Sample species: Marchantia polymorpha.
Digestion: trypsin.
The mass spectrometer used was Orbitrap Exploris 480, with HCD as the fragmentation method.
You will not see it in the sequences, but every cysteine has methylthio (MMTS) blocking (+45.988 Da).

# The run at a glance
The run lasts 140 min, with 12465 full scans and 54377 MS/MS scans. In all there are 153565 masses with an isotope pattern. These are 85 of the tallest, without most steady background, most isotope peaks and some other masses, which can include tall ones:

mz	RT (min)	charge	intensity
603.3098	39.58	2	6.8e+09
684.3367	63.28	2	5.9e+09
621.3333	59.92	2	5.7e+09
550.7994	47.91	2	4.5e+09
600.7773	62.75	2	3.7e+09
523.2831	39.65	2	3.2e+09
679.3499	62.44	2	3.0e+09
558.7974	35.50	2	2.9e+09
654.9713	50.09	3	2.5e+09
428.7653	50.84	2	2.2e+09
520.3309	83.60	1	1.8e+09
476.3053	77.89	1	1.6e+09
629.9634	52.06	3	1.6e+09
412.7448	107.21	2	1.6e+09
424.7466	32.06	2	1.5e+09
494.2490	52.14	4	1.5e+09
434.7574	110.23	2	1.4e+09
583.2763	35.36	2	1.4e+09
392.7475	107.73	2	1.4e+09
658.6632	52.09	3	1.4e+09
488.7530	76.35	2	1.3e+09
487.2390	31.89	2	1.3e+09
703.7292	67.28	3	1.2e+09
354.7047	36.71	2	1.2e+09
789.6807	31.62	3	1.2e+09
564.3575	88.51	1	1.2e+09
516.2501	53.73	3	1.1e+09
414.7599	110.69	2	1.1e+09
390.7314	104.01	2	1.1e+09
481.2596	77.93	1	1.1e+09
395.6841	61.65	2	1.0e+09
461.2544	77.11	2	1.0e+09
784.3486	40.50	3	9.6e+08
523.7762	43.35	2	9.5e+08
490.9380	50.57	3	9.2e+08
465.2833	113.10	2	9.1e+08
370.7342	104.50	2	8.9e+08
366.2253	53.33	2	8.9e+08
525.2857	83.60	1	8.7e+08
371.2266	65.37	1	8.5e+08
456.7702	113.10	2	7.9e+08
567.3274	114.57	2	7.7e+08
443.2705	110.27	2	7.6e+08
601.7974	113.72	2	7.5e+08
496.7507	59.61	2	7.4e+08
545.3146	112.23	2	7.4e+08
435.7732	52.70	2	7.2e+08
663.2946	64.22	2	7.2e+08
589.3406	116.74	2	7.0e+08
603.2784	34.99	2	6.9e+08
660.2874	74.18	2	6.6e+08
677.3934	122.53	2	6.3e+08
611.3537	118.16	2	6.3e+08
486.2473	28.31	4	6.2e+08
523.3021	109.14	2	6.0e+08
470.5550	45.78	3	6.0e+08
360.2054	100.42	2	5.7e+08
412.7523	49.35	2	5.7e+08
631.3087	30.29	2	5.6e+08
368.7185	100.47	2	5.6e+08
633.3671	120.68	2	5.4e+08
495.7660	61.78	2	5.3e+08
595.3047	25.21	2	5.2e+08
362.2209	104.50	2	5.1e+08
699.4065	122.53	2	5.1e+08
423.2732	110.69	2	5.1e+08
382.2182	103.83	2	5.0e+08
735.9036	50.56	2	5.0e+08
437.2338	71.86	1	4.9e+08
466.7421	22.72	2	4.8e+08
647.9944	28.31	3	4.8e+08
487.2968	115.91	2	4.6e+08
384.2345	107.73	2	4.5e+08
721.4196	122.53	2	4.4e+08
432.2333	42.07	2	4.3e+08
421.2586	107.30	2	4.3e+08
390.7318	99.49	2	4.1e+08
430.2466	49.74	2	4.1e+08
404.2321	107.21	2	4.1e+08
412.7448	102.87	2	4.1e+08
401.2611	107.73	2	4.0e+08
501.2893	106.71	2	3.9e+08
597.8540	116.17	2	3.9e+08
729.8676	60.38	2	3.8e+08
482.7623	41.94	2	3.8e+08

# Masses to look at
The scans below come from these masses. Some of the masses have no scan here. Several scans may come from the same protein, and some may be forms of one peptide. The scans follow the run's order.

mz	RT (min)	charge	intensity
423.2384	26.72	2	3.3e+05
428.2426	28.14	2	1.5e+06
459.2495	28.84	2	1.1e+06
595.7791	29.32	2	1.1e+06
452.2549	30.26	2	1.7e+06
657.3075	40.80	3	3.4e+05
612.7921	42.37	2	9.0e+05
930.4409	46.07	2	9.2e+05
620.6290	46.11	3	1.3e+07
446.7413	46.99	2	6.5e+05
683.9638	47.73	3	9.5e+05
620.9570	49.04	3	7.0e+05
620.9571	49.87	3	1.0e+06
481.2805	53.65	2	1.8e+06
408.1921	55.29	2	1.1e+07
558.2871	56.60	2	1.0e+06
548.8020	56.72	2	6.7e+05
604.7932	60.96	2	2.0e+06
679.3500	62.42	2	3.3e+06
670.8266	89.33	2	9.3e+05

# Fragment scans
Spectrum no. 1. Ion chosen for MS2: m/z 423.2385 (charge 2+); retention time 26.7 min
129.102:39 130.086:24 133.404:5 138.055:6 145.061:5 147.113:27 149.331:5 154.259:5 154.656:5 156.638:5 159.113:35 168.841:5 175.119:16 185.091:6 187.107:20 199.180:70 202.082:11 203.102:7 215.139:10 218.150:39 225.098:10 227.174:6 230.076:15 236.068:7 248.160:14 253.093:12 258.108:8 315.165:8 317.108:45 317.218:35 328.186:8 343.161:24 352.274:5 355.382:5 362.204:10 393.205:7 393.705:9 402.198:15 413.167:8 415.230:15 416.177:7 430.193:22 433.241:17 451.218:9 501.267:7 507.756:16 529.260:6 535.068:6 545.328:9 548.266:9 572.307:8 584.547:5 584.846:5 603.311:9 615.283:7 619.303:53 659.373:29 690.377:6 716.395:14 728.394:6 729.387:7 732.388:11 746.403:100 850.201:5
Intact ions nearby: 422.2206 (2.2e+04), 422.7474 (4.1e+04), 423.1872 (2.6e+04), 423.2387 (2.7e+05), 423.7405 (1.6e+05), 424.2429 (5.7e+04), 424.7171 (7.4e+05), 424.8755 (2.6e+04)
Marked peaks: y1 +K at 147.11 | y2 +A at 218.15 | y3 +V at 317.22 | y5 +DI at 545.33 | y6 +N at 659.37 | y7 +S at 746.40 | b2 +VS at 187.11 | b4 +ND at 416.18 | b5 +I at 529.26 | y1-H2O at 129.10 | y1-NH3 at 130.09 | y7-H2O at 728.39 | a2 at 159.11 | a5 at 501.27 | int SND at 317.11 | int DIV at 328.19 | int NDI at 343.16 | int SNDI at 430.19
Hits:
1. VSNDIVAK | secure
Protein: Uncharacterized protein (AXG93_496s1330, A0A176VQB0)

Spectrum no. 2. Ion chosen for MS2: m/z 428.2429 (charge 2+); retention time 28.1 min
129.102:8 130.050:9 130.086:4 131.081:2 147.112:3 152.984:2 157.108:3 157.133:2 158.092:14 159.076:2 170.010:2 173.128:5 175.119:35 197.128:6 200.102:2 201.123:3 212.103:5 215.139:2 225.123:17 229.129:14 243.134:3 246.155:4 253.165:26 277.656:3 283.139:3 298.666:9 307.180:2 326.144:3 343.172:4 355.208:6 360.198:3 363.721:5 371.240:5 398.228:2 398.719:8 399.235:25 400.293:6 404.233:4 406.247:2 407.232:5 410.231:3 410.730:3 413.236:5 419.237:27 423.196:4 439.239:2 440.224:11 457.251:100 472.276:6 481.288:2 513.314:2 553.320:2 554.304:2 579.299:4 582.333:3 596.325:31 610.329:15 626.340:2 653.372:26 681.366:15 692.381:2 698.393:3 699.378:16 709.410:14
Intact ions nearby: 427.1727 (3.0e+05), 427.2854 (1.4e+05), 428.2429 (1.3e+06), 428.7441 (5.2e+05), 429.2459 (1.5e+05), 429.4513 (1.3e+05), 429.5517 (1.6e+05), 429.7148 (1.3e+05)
Marked peaks: y1 +R at 175.12 | y2 +A at 246.16 | y3 +N at 360.20 | y4 +P at 457.25 | y4^2 at 229.13 | y5^2 +R at 307.18 | y6^2 +L at 363.72 | b1 +[+42.0106]-S at 130.05 | b2 +L at 243.13 | b3 +R at 399.24 | b5 +PN at 610.33 | b6 +A at 681.37 | y1-H2O at 157.11 | y1-NH3 at 158.09 | y3-NH3 at 343.17 | y4-H2O at 439.24 | y4-NH3 at 440.22 | y5-NH3 at 596.33 | y5-NH3^2 at 298.67 | y6-NH3 at 709.41 | y6-NH3^2 at 355.21 | b2-H2O at 225.12 | a2 at 215.14 | a3 at 371.24 | a5 at 582.33 | a6 at 653.37 | precursor-H2O^2 at 419.24 | int PN at 212.10 | int PNA at 283.14 | int LRPN at 481.29
Hits:
1. [+42.0106]-SLRPNAR | secure
Protein: Importin subunit alpha (AXG93_154s1720, A0A176VIB3)

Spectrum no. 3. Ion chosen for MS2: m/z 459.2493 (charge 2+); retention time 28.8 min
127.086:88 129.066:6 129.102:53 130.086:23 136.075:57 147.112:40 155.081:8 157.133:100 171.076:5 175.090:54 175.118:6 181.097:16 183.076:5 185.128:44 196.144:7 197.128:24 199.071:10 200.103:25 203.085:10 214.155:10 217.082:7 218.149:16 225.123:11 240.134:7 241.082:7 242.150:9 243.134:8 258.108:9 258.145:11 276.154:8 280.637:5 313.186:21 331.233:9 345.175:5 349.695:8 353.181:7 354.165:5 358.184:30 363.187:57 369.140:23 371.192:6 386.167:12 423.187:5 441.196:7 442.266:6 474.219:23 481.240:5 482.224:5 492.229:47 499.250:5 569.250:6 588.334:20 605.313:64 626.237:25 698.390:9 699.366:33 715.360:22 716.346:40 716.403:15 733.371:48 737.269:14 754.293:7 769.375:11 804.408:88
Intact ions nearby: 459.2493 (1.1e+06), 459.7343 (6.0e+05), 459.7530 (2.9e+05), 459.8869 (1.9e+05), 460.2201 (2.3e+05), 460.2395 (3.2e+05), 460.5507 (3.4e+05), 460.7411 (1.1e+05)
Marked peaks: y1 +K at 147.11 | y2 +E at 276.15 | y3 +S at 363.19 | y4 +E at 492.23 | y5 +I at 605.31 | y6 +Q at 733.37 | y7 +A at 804.41 | b2 +LA at 185.13 | b3 +Q at 313.19 | y1-H2O at 129.10 | y1-NH3 at 130.09 | y2-H2O at 258.15 | y3-H2O at 345.18 | y4-H2O at 474.22 | y6-H2O at 715.36 | y6-NH3 at 716.35 | y6-H2O^2 at 358.18 | a2 at 157.13 | int ES-H2O at 199.07 | int AQ at 200.10 | int QI-CO at 214.16 | int ES at 217.08 | int IE-H2O at 225.12 | int QI at 242.15 | int IE at 243.13 | int QIE-H2O at 353.18 | int QIE at 371.19
Hits:
1. LAQIESEK | secure
Protein: Flotillin-like (AXG93_2189s1440, A0A176WQW6)

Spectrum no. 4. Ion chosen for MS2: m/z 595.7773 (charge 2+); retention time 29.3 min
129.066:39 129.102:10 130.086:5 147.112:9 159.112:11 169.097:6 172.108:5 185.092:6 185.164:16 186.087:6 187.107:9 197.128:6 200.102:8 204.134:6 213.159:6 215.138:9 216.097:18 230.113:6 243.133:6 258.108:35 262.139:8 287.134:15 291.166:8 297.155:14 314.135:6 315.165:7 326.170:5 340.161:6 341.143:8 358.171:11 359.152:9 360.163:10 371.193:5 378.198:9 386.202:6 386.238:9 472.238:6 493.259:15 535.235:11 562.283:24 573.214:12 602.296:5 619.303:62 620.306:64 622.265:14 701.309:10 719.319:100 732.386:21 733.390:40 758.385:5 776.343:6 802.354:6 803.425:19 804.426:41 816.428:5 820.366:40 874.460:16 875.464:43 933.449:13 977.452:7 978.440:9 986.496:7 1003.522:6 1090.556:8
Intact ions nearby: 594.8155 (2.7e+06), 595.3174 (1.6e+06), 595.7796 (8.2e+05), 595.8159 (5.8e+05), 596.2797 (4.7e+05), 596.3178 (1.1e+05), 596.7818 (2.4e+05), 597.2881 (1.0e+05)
Marked peaks: y1 +K at 147.11 | y2 +D at 262.14 | y5 +GSE at 535.24 | y6 +S at 622.27 | y7 +P at 719.32 | y7^2 at 360.16 | y8 +T at 820.37 | y9 +L at 933.45 | b2 +GA at 129.07 | b3 +E at 258.11 | b4 +L at 371.19 | b5 +T at 472.24 | y1-H2O at 129.10 | y1-NH3 at 130.09 | y7-H2O at 701.31 | y8-H2O at 802.35 | a3 at 230.11 | int PSGSED at 573.21
Hits:
1. GAELTPSGSEDK | secure
Protein: Choline transporter-like protein (AXG93_2960s1450, A0A176WA35)

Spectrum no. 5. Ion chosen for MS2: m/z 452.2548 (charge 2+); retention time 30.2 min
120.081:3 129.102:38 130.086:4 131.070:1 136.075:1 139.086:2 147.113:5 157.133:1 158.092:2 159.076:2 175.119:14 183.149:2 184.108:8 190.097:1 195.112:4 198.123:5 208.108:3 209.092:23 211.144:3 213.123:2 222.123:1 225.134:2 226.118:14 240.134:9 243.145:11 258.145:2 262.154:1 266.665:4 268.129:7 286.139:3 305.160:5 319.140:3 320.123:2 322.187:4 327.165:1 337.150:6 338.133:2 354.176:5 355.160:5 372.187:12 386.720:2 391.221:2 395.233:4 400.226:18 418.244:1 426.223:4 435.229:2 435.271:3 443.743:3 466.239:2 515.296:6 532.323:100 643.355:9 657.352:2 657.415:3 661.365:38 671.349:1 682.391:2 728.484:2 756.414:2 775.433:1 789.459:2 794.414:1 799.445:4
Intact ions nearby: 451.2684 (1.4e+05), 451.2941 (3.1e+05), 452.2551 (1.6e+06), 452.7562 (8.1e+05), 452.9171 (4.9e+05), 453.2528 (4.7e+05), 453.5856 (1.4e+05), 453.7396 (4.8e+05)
Marked peaks: y1 +R at 175.12 | y2 +F at 322.19 | y3 +L at 435.27 | y4 +P at 532.32 | y4^2 at 266.67 | y5 +E at 661.37 | y6 +K at 789.46 | y6^2 at 395.23 | b2 +NK at 243.15 | b3 +E at 372.19 | y1-NH3 at 158.09 | y2-NH3 at 305.16 | y3-NH3 at 418.24 | y4-NH3 at 515.30 | y5-H2O at 643.36 | y6-NH3^2 at 386.72 | b2-H2O at 225.13 | b2-NH3 at 226.12 | b3-H2O at 354.18 | b3-NH3 at 355.16 | precursor-NH3^2 at 443.74 | int PL-CO at 183.15 | int PL at 211.14 | int KE-H2O at 240.13 | int KE at 258.15 | immonium F at 120.08
Hits:
1. NKEPLFR | secure
Protein: AIR9-like A9 domain-containing protein (Mp_3g05520, A0AAF6AXQ5)

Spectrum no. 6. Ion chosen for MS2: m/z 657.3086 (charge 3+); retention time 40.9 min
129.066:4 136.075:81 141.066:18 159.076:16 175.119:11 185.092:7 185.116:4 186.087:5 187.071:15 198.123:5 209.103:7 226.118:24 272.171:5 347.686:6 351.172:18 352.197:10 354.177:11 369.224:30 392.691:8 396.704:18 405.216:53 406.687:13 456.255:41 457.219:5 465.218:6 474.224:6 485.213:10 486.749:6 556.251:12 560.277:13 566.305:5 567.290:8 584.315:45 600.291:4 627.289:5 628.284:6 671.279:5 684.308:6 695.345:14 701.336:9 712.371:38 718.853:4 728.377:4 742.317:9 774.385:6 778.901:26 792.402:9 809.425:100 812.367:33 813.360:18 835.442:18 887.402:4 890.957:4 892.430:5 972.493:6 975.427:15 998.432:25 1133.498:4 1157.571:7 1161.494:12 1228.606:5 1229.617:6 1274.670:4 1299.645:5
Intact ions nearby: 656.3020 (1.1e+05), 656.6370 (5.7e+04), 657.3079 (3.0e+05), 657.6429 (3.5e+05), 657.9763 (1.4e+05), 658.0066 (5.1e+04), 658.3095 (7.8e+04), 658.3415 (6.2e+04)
Marked peaks: y1 +R at 175.12 | y2 +P at 272.17 | y3 +P at 369.22 | y3^2 at 185.12 | y4 +S at 456.26 | y5 +Q at 584.32 | y6 +Q at 712.37 | y7 +P at 809.43 | y7^2 at 405.22 | y8 +Y at 972.49 | y8^2 at 486.75 | y10 +GQ at 1157.57 | y11 +A at 1228.61 | y12 +A at 1299.65 | y13^2 +H at 718.85 | y16^2 +PSY at 892.43 | b2 +AD at 187.07 | b6 at 671.28 | b7 +A at 742.32 | b8 +A at 813.36 | b10 +GQ at 998.43 | b11 +Y at 1161.49 | y3-NH3 at 352.20 | y5-H2O at 566.31 | y5-NH3 at 567.29 | y6-NH3 at 695.35 | y6-H2O^2 at 347.69 | y7-NH3 at 792.40 | y7-NH3^2 at 396.70 | a2 at 159.08 | a11 at 1133.50 | int AG at 129.07 | int PS at 185.09 | int GQ at 186.09 | int PQ-CO at 198.12 | int HA at 209.10 | int PQ at 226.12 | int PQQ at 354.18 | int PSYH at 485.21 | int PSYHA at 556.25 | int PSYHAA at 627.29 | immonium Y at 136.08 | y11 13C at 1229.62
Hits:
1. ADPSYHAAGQYPQQSPPR | secure
Protein: AIR9-like A9 domain-containing protein (Mp_3g05520, A0AAF6AXQ5)

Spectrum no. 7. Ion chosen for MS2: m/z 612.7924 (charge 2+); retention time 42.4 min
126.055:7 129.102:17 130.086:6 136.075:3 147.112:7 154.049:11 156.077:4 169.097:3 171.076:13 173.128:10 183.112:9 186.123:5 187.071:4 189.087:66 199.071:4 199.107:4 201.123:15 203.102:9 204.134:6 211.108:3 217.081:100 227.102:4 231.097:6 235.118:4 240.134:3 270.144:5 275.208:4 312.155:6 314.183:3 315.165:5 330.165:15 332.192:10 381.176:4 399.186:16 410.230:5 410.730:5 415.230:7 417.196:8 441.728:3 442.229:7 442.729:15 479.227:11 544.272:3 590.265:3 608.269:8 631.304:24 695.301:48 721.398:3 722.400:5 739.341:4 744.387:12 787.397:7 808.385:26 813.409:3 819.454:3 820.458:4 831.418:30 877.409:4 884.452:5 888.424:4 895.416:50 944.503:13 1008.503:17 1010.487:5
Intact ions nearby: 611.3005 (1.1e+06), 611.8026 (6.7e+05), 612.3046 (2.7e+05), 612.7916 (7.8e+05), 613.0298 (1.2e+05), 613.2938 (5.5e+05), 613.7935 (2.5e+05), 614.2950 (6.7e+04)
Marked peaks: y1 +K at 147.11 | y2 +G at 204.13 | y3 +Q at 332.19 | y4 +M[+15.9949] at 479.23 | y5 +E at 608.27 | y6 +S at 695.30 | y7 +L at 808.39 | y8 +S at 895.42 | y9 +L at 1008.50 | b2 +SE at 217.08 | b3 +L at 330.17 | b4 +S at 417.20 | y1-H2O at 129.10 | y1-NH3 at 130.09 | y2-H2O at 186.12 | y3-H2O at 314.18 | y3-NH3 at 315.17 | y4-CH4SO at 415.23 | y5-CH4SO at 544.27 | y6-CH4SO at 631.30 | y7-CH4SO at 744.39 | y8-CH4SO at 831.42 | y8-H2O at 877.41 | y9-CH4SO at 944.50 | b2-H2O at 199.07 | b3-H2O at 312.16 | b4-H2O at 399.19 | a2 at 189.09 | int LS-CO at 173.13 | int LS-H2O at 183.11 | int LS at 201.12
Hits:
1. SELSLSEM[+15.9949]QGK | secure
Protein: AIR9-like A9 domain-containing protein (Mp_3g05520, A0AAF6AXQ5)

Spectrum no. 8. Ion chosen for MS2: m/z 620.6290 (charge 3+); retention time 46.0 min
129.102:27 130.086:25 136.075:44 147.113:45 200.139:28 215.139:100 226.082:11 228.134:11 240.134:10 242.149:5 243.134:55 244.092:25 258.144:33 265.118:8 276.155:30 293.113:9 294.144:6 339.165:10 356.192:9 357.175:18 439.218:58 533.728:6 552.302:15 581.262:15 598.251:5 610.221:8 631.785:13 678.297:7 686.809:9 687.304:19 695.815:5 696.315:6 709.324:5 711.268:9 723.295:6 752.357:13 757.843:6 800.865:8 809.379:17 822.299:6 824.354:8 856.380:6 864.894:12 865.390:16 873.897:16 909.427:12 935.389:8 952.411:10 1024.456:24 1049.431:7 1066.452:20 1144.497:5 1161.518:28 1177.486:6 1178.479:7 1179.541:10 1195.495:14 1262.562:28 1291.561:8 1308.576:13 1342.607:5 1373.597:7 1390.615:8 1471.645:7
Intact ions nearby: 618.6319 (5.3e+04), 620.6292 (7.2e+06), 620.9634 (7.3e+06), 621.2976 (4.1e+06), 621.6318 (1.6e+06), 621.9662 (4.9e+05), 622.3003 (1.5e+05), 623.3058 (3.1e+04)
Marked peaks: y1 +K at 147.11 | y2 +E at 276.16 | y3 +Y at 439.22 | y4 +I at 552.30 | y7 +NNE at 909.43 | y8 +D at 1024.46 | y9 +H at 1161.52 | y9^2 at 581.26 | y10 +T at 1262.56 | y10^2 at 631.79 | y11 +Q at 1390.62 | y11^2 at 695.82 | y12^2 +L at 752.36 | y13^2 +N at 809.38 | y14^2 +E at 873.90 | b2 +IE at 243.13 | b3 +N at 357.18 | b10 at 1179.54 | b11 +E at 1308.58 | y1-H2O at 129.10 | y1-NH3 at 130.09 | y2-H2O at 258.14 | y9-NH3 at 1144.50 | y11-NH3 at 1373.60 | y11-H2O^2 at 686.81 | y11-NH3^2 at 687.30 | y13-NH3^2 at 800.87 | y14-H2O^2 at 864.89 | y14-NH3^2 at 865.39 | b3-H2O at 339.17 | b11-NH3 at 1291.56 | a2 at 215.14 | int NL-CO at 200.14 | int EN-H2O at 226.08 | int NL at 228.13 | int LQ at 242.15 | int EN at 244.09 | int YE-CO at 265.12 | int YE at 293.11 | int NLQ at 356.19 | immonium Y at 136.08 | y11^2 13C at 696.32
Hits:
1. IENLQTHDNNEIYEK | secure
Protein: Importin subunit alpha (AXG93_154s1720, A0A176VIB3)

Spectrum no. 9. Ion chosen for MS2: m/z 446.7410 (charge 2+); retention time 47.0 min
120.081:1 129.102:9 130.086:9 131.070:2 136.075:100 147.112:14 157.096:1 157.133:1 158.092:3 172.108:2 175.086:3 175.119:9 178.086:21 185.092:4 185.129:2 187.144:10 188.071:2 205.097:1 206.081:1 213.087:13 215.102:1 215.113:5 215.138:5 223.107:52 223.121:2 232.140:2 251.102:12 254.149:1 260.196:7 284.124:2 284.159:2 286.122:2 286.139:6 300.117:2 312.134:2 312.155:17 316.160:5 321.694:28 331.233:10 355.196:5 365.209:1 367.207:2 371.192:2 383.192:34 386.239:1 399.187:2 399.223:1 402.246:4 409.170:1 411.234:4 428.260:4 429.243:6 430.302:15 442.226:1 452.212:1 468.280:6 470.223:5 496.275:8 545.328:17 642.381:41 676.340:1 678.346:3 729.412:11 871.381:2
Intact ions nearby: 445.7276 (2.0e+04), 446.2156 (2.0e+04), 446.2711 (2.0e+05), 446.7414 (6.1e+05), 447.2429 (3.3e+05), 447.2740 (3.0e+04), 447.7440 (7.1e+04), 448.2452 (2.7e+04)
Marked peaks: y1 +K at 147.11 | y2 +I at 260.20 | y3 +A at 331.23 | y4 +V at 430.30 | y5 +D at 545.33 | y6 +P at 642.38 | y6^2 at 321.69 | y7 +S at 729.41 | y7^2 at 365.21 | b2 +YS at 251.10 | y1-H2O at 129.10 | y1-NH3 at 130.09 | a2 at 223.11 | int SP-CO at 157.10 | int AI-CO at 157.13 | int SP at 185.09 | int AI at 185.13 | int PD at 213.09 | int DV at 215.10 | int DVA at 286.14 | int SPD at 300.12 | int PDV at 312.16 | int PDVA at 383.19 | int SPDV at 399.19 | int DVAI at 399.22 | int PDVAI at 496.28 | immonium Y at 136.08
Hits:
1. YSPDVAIK | secure
Protein: AIR9-like A9 domain-containing protein (Mp_3g05520, A0AAF6AXQ5)

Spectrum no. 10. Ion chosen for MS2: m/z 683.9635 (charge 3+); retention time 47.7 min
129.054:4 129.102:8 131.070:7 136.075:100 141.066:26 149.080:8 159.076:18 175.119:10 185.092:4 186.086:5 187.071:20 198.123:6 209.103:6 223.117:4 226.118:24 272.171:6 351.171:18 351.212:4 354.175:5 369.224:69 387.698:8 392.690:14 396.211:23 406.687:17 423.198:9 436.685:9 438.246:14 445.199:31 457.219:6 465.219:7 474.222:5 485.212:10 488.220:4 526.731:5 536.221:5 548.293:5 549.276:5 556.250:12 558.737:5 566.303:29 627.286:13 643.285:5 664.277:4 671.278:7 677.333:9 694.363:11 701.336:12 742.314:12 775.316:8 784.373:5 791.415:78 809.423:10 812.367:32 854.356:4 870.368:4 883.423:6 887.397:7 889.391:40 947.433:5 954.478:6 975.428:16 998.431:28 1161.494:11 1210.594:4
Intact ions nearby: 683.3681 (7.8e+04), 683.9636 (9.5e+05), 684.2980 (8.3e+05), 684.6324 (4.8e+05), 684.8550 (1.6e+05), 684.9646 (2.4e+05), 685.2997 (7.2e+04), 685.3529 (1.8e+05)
Compared with scan 6, the neutral mass is about 79.96 Da heavier. The peaks in common include scan 6's b2, b6, b7, b10, b11, y1, y2 and y3. Moved by the same mass, divided by the ion's charge: scan 6's y4 to 536.22, y5 to 664.28, y7 to 889.39, y7^2 to 445.20, y8^2 to 526.73.
Marked peaks: y1 +R at 175.12 | y2 +P at 272.17 | y3 +P at 369.22 | y4 +S[+79.9663] at 536.22 | y5 +Q at 664.28 | y7 +PQ at 889.39 | y7^2 at 445.20 | y8^2 +Y at 526.73 | b2 +AD at 187.07 | b6 at 671.28 | b7 +A at 742.31 | b9 +AG at 870.37 | b10 +Q at 998.43 | b11 +Y at 1161.49 | y3-H2O at 351.21 | y4-H3PO4 at 438.25 | y5-H3PO4 at 566.30 | y6-H3PO4 at 694.36 | y6-NH3 at 775.32 | y7-H3PO4 at 791.42 | y7-H3PO4^2 at 396.21 | y7-NH3^2 at 436.69 | y8-H3PO4 at 954.48 | y11-H3PO4 at 1210.59 | y16-H3PO4^2 at 883.42 | a2 at 159.08 | a6 at 643.29 | int PS at 185.09 | int GQ at 186.09 | int PQ-CO at 198.12 | int HA at 209.10 | int PQ at 226.12 | int PQQ at 354.18 | int PSYH at 485.21 | int PSYHA at 556.25 | int PSYHAA at 627.29 | immonium Y at 136.08
Hits:
1. ADPSYHAAGQYPQQS[+79.9663]PPR | secure
Protein: AIR9-like A9 domain-containing protein (Mp_3g05520, A0AAF6AXQ5)

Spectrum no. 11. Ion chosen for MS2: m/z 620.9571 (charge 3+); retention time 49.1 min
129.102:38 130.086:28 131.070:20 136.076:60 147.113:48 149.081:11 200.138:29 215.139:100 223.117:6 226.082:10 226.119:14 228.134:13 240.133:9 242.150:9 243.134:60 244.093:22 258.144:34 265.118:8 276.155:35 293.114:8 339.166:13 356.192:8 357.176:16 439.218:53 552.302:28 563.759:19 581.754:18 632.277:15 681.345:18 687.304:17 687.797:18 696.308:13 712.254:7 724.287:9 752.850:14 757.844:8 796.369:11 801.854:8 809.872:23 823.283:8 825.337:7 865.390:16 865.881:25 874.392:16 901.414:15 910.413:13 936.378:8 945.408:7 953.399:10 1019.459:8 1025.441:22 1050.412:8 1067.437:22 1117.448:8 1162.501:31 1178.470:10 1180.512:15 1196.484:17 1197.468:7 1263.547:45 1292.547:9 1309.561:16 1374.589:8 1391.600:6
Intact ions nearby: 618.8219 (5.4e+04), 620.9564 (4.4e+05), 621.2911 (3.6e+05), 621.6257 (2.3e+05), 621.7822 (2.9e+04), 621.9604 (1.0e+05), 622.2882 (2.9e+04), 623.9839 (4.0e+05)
Against scan 8, the neutral mass is about 0.98 Da heavier. Shared peaks include that scan's b2, b3, y1, y2, y3 and y4. Shifted by that mass: that scan's b10 to 1180.51, b11 to 1309.56, y7 to 910.41, y8 to 1025.44, y9 to 1162.50.
Marked peaks: y1 +K at 147.11 | y2 +E at 276.16 | y3 +Y at 439.22 | y4 +I at 552.30 | y5 +E at 681.35 | y6 +N[+0.9840] at 796.37 | y7 +N at 910.41 | y8 +D at 1025.44 | y9 +H at 1162.50 | y9^2 at 581.75 | y10 +T at 1263.55 | y10^2 at 632.28 | y11 +Q at 1391.60 | y11^2 at 696.31 | y12^2 +L at 752.85 | y13^2 +N at 809.87 | y14^2 +E at 874.39 | b2 +IE at 243.13 | b3 +N at 357.18 | b10 at 1180.51 | b11 +E at 1309.56 | y1-H2O at 129.10 | y1-NH3 at 130.09 | y2-H2O at 258.14 | y11-NH3 at 1374.59 | y11-H2O^2 at 687.30 | y11-NH3^2 at 687.80 | y14-H2O^2 at 865.39 | y14-NH3^2 at 865.88 | b3-H2O at 339.17 | b11-NH3 at 1292.55 | a2 at 215.14 | int NL-CO at 200.14 | int EN-H2O at 226.08 | int NL at 228.13 | int LQ at 242.15 | int EN at 244.09 | int YE-CO at 265.12 | int YE at 293.11 | int NLQ at 356.19 | immonium Y at 136.08
Hits:
1. IENLQTHDNN[+0.9840]EIYEK | probable
Protein: Importin subunit alpha (AXG93_154s1720, A0A176VIB3)

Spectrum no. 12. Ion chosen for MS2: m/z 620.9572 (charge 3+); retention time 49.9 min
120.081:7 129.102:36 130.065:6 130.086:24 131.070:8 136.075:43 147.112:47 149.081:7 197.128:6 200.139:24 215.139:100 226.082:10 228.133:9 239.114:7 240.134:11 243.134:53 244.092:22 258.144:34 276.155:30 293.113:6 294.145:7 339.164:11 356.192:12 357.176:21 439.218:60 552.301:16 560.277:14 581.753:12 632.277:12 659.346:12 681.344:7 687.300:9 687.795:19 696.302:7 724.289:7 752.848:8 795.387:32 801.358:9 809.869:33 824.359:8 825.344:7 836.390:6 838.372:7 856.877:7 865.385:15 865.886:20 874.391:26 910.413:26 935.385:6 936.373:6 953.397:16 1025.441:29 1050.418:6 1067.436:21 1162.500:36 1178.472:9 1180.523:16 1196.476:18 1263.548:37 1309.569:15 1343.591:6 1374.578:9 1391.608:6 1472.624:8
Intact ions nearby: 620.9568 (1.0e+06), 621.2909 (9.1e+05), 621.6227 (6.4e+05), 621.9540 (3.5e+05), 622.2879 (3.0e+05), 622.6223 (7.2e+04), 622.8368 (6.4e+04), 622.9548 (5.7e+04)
Same precursor as scan 11. A modification may sit on another residue here, which would move the fragments between the two sites. The peaks in common include scan 11's y9^2, y10, y10^2, y11, y11^2, y12^2, y13^2 and y14^2.
Marked peaks: y1 +K at 147.11 | y2 +E at 276.16 | y3 +Y at 439.22 | y4 +I at 552.30 | y5 +E at 681.34 | y6 +N at 795.39 | y7 +N[+0.9840] at 910.41 | y8 +D at 1025.44 | y9 +H at 1162.50 | y9^2 at 581.75 | y10 +T at 1263.55 | y10^2 at 632.28 | y11 +Q at 1391.61 | y11^2 at 696.30 | y12^2 +L at 752.85 | y13^2 +N at 809.87 | y14^2 +E at 874.39 | b2 +IE at 243.13 | b3 +N at 357.18 | b10 at 1180.52 | b11 +E at 1309.57 | y1-H2O at 129.10 | y1-NH3 at 130.09 | y2-H2O at 258.14 | y11-NH3 at 1374.58 | y11-H2O^2 at 687.30 | y11-NH3^2 at 687.80 | y13-NH3^2 at 801.36 | y14-H2O^2 at 865.39 | b3-H2O at 339.16 | a2 at 215.14 | int NL-CO at 200.14 | int EN-H2O at 226.08 | int NL at 228.13 | int TH at 239.11 | int EN at 244.09 | int YE at 293.11 | int NLQ at 356.19 | immonium Y at 136.08 | y14-H2O^2 13C at 865.89
Hits:
1. IENLQTHDN[+0.9840]NEIYEK | probable
Protein: Importin subunit alpha (AXG93_154s1720, A0A176VIB3)

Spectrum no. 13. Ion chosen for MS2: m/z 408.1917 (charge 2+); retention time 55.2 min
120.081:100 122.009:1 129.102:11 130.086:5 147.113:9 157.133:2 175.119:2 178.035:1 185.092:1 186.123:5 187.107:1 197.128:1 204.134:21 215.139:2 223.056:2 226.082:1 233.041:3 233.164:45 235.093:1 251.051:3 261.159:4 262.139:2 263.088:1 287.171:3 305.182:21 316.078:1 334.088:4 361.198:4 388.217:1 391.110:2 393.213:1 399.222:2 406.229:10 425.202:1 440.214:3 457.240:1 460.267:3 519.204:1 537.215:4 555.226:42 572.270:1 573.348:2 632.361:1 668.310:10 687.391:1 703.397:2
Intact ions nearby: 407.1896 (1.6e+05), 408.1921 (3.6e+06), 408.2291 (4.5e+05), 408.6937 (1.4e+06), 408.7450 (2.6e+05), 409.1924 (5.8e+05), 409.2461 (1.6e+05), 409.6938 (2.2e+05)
Marked peaks: y1 +K at 147.11 | y2 +G at 204.13 | y3 +T at 305.18 | y4 +T at 406.23 | y5 +C at 555.23 | y6 +I at 668.31 | b2 +FI at 261.16 | y1-H2O at 129.10 | y1-NH3 at 130.09 | y2-H2O at 186.12 | y2-NH3 at 187.11 | y3-H2O at 287.17 | y4-H2O at 388.22 | y5-H2O at 537.22 | a2 at 233.16 | int CT-CO at 223.06 | int CT-H2O at 233.04 | int IC-CO at 235.09 | int CT at 251.05 | int IC at 263.09 | immonium F at 120.08
Hits:
1. FICTTGK | secure
Protein: Green fluorescent protein (GFP, P42212, Aequorea victoria)

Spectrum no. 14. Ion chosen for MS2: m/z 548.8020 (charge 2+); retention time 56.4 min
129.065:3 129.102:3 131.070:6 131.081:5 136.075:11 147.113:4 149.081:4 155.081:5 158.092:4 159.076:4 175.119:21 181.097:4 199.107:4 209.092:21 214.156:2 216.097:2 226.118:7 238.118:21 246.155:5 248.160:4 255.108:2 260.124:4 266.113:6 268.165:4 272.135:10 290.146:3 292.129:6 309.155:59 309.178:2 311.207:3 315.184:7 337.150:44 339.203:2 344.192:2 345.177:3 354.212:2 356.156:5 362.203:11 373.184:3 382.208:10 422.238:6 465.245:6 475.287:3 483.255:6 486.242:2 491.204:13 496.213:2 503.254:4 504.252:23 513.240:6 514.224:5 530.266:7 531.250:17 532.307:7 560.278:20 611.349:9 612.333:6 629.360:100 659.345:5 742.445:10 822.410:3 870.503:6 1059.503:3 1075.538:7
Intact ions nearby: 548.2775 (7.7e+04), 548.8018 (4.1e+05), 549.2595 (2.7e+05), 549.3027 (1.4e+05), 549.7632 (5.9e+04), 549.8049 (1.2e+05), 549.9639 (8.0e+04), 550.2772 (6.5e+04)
Marked peaks: y1 +K at 147.11 | y2 +T at 248.16 | y3 +N at 362.20 | y4 +I at 475.29 | y5 +G at 532.31 | y6 +P at 629.36 | y6^2 at 315.18 | y7 +I at 742.45 | y9 +GA at 870.50 | y1-H2O at 129.10 | y3-H2O at 344.19 | y3-NH3 at 345.18 | y6-H2O at 611.35 | y6-NH3 at 612.33 | b2-H2O at 209.09 | b3-H2O at 266.11 | b4-H2O at 337.15 | a2 at 199.11 | int GA at 129.07 | int PG at 155.08 | int NT at 216.10 | int PGA at 226.12 | int IPG at 268.17 | int PGAI at 339.20 | int PGIN at 382.21 | int PGINT at 483.26
Hits:
1. EPGAIPGINTK | secure
Protein: Lactoylglutathione lyase (AXG93_939s1370, A0A176VLZ5)

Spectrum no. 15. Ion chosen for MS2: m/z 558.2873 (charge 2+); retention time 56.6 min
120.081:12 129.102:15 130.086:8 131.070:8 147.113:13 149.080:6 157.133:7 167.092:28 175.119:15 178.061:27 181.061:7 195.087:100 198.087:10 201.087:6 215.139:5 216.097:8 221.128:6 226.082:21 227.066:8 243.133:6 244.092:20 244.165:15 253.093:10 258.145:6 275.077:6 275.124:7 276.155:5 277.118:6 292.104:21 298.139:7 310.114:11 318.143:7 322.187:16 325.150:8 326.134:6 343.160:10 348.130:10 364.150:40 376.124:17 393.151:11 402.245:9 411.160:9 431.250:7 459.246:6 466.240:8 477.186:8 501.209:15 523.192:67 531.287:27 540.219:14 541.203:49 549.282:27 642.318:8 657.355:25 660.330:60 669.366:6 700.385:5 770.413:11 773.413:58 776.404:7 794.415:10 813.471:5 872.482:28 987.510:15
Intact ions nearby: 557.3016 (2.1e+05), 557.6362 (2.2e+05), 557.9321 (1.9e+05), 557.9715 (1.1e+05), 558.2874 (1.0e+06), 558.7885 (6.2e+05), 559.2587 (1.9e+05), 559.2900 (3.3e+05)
Marked peaks: y1 +R at 175.12 | y3 +NI at 402.25 | y4 +E at 531.29 | y5 +E at 660.33 | y6 +L at 773.41 | y7 +V at 872.48 | y8 +D at 987.51 | b2 +QD at 244.09 | b3 +V at 343.16 | y5-H2O at 642.32 | b2-H2O at 226.08 | b2-NH3 at 227.07 | b3-H2O at 325.15 | b3-NH3 at 326.13 | a2 at 216.10 | precursor-H2O^2 at 549.28
Hits:
1. QDVLEENIR | secure
Protein: AIR9-like A9 domain-containing protein (Mp_3g05520, A0AAF6AXQ5)

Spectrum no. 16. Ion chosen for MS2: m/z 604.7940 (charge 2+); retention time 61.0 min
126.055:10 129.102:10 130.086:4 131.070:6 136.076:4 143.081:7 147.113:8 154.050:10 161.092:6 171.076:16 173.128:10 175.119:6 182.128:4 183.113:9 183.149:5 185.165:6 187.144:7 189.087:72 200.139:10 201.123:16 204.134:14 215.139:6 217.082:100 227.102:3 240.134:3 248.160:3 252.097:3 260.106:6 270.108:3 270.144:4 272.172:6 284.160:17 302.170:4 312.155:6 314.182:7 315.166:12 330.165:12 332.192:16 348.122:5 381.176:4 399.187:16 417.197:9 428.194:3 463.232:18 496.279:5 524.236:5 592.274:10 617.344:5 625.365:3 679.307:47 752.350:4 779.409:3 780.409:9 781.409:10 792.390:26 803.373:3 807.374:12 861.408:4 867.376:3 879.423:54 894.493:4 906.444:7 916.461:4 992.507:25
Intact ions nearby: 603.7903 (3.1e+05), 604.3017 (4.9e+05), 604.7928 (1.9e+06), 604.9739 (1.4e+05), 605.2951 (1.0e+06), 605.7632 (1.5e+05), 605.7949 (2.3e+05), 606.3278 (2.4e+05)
Relative to scan 7, the neutral mass is about 16.00 Da lighter. The peaks in common include scan 7's b2, b3, b4, y1, y2 and y3. Shifted by that mass: that scan's y4 to 463.23, y5 to 592.27, y6 to 679.31, y7 to 792.39, y8 to 879.42.
Marked peaks: y1 +K at 147.11 | y2 +G at 204.13 | y3 +Q at 332.19 | y4 +M at 463.23 | y5 +E at 592.27 | y6 +S at 679.31 | y7 +L at 792.39 | y8 +S at 879.42 | y9 +L at 992.51 | b2 +SE at 217.08 | b3 +L at 330.17 | b4 +S at 417.20 | y1-H2O at 129.10 | y1-NH3 at 130.09 | y3-H2O at 314.18 | y3-NH3 at 315.17 | y8-H2O at 861.41 | b3-H2O at 312.16 | b4-H2O at 399.19 | a2 at 189.09 | a3 at 302.17 | int LS-CO at 173.13 | int LS-H2O at 183.11 | int LS at 201.12 | int MQ at 260.11 | int SEM at 348.12
Hits:
1. SELSLSEMQGK | secure
Protein: AIR9-like A9 domain-containing protein (Mp_3g05520, A0AAF6AXQ5)

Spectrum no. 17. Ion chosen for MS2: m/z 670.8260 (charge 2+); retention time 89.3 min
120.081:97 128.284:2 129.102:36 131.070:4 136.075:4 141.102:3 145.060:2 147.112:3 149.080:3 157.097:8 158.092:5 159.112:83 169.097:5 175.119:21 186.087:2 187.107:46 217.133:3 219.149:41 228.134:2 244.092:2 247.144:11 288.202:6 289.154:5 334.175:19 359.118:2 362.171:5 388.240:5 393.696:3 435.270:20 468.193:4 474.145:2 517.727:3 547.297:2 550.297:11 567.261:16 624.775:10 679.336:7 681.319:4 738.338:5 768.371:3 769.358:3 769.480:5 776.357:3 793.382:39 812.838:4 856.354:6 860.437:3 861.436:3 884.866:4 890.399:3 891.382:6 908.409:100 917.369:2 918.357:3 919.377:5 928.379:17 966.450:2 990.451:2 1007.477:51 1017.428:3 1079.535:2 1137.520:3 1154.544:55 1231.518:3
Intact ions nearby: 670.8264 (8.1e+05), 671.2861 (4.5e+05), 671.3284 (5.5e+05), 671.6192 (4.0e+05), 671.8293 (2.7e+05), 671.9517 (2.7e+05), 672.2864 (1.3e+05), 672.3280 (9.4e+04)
Marked peaks: y1 +R at 175.12 | y2 +L at 288.20 | y3 +F at 435.27 | y4 +D at 550.30 | y5 +E at 679.34 | y6 +N at 793.38 | y7 +D at 908.41 | y8 +V at 1007.48 | y9 +F at 1154.54 | b2 +SV at 187.11 | b3 +F at 334.18 | y1-NH3 at 158.09 | y6-NH3 at 776.36 | y7-H2O at 890.40 | y7-NH3 at 891.38 | y8-NH3 at 990.45 | y9-NH3 at 1137.52 | b2-H2O at 169.10 | a2 at 159.11 | int VF-CO at 219.15 | int NE at 244.09 | int VF at 247.14 | int DNE at 359.12 | int FVD at 362.17 | int DNED at 474.15 | immonium F at 120.08
Hits:
1. SVFVDNEDFLR | secure
Protein: Lactoylglutathione lyase (AXG93_939s1370, A0A176VLZ5)

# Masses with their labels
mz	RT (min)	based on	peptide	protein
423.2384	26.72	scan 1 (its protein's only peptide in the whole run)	VSNDIVAK	Uncharacterized protein (A0A176VQB0) (rests on one peptide)
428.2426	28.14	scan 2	[+42.0106]-SLRPNAR	Importin subunit alpha (A0A176VIB3)
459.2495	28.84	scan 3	LAQIESEK	Flotillin-like (A0A176WQW6)
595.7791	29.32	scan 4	GAELTPSGSEDK	Choline transporter-like protein (A0A176WA35)
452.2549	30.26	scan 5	NKEPLFR	AIR9-like A9 domain-containing protein (A0AAF6AXQ5)
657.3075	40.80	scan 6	ADPSYHAAGQYPQQSPPR	AIR9-like A9 domain-containing protein (A0AAF6AXQ5)
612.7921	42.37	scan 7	SELSLSEM[+15.9949]QGK	AIR9-like A9 domain-containing protein (A0AAF6AXQ5)
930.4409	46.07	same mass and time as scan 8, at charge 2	IENLQTHDNNEIYEK	Importin subunit alpha (A0A176VIB3)
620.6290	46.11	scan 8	IENLQTHDNNEIYEK	Importin subunit alpha (A0A176VIB3)
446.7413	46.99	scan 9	YSPDVAIK	AIR9-like A9 domain-containing protein (A0AAF6AXQ5)
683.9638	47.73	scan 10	ADPSYHAAGQYPQQS[+79.9663]PPR	AIR9-like A9 domain-containing protein (A0AAF6AXQ5)
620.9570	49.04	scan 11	IENLQTHDNN[+0.9840]EIYEK	Importin subunit alpha (A0A176VIB3)
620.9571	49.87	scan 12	IENLQTHDN[+0.9840]NEIYEK	Importin subunit alpha (A0A176VIB3)
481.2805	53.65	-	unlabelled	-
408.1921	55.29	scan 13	FICTTGK	GFP
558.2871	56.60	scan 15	QDVLEENIR	AIR9-like A9 domain-containing protein (A0AAF6AXQ5)
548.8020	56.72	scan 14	EPGAIPGINTK	Lactoylglutathione lyase (A0A176VLZ5)
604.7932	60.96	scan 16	SELSLSEMQGK	AIR9-like A9 domain-containing protein (A0AAF6AXQ5)
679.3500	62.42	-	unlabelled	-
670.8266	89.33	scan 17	SVFVDNEDFLR	Lactoylglutathione lyase (A0A176VLZ5)

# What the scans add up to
- Scans 2, 8, 11 and 12: 2 peptides of Importin subunit alpha (AXG93_154s1720, A0A176VIB3). These scans cover residues 2-8 and 471-485 of its 531 residues.
- Scans 5, 6, 7, 9, 10, 15 and 16: 5 peptides of AIR9-like A9 domain-containing protein (Mp_3g05520, A0AAF6AXQ5). These scans cover residues 367-375, 426-443, 448-465 and 749-756 of its 815 residues.
- Scans 14 and 17: 2 peptides of Lactoylglutathione lyase (AXG93_939s1370, A0A176VLZ5). These scans cover residues 329-339 and 351-361 of its 364 residues.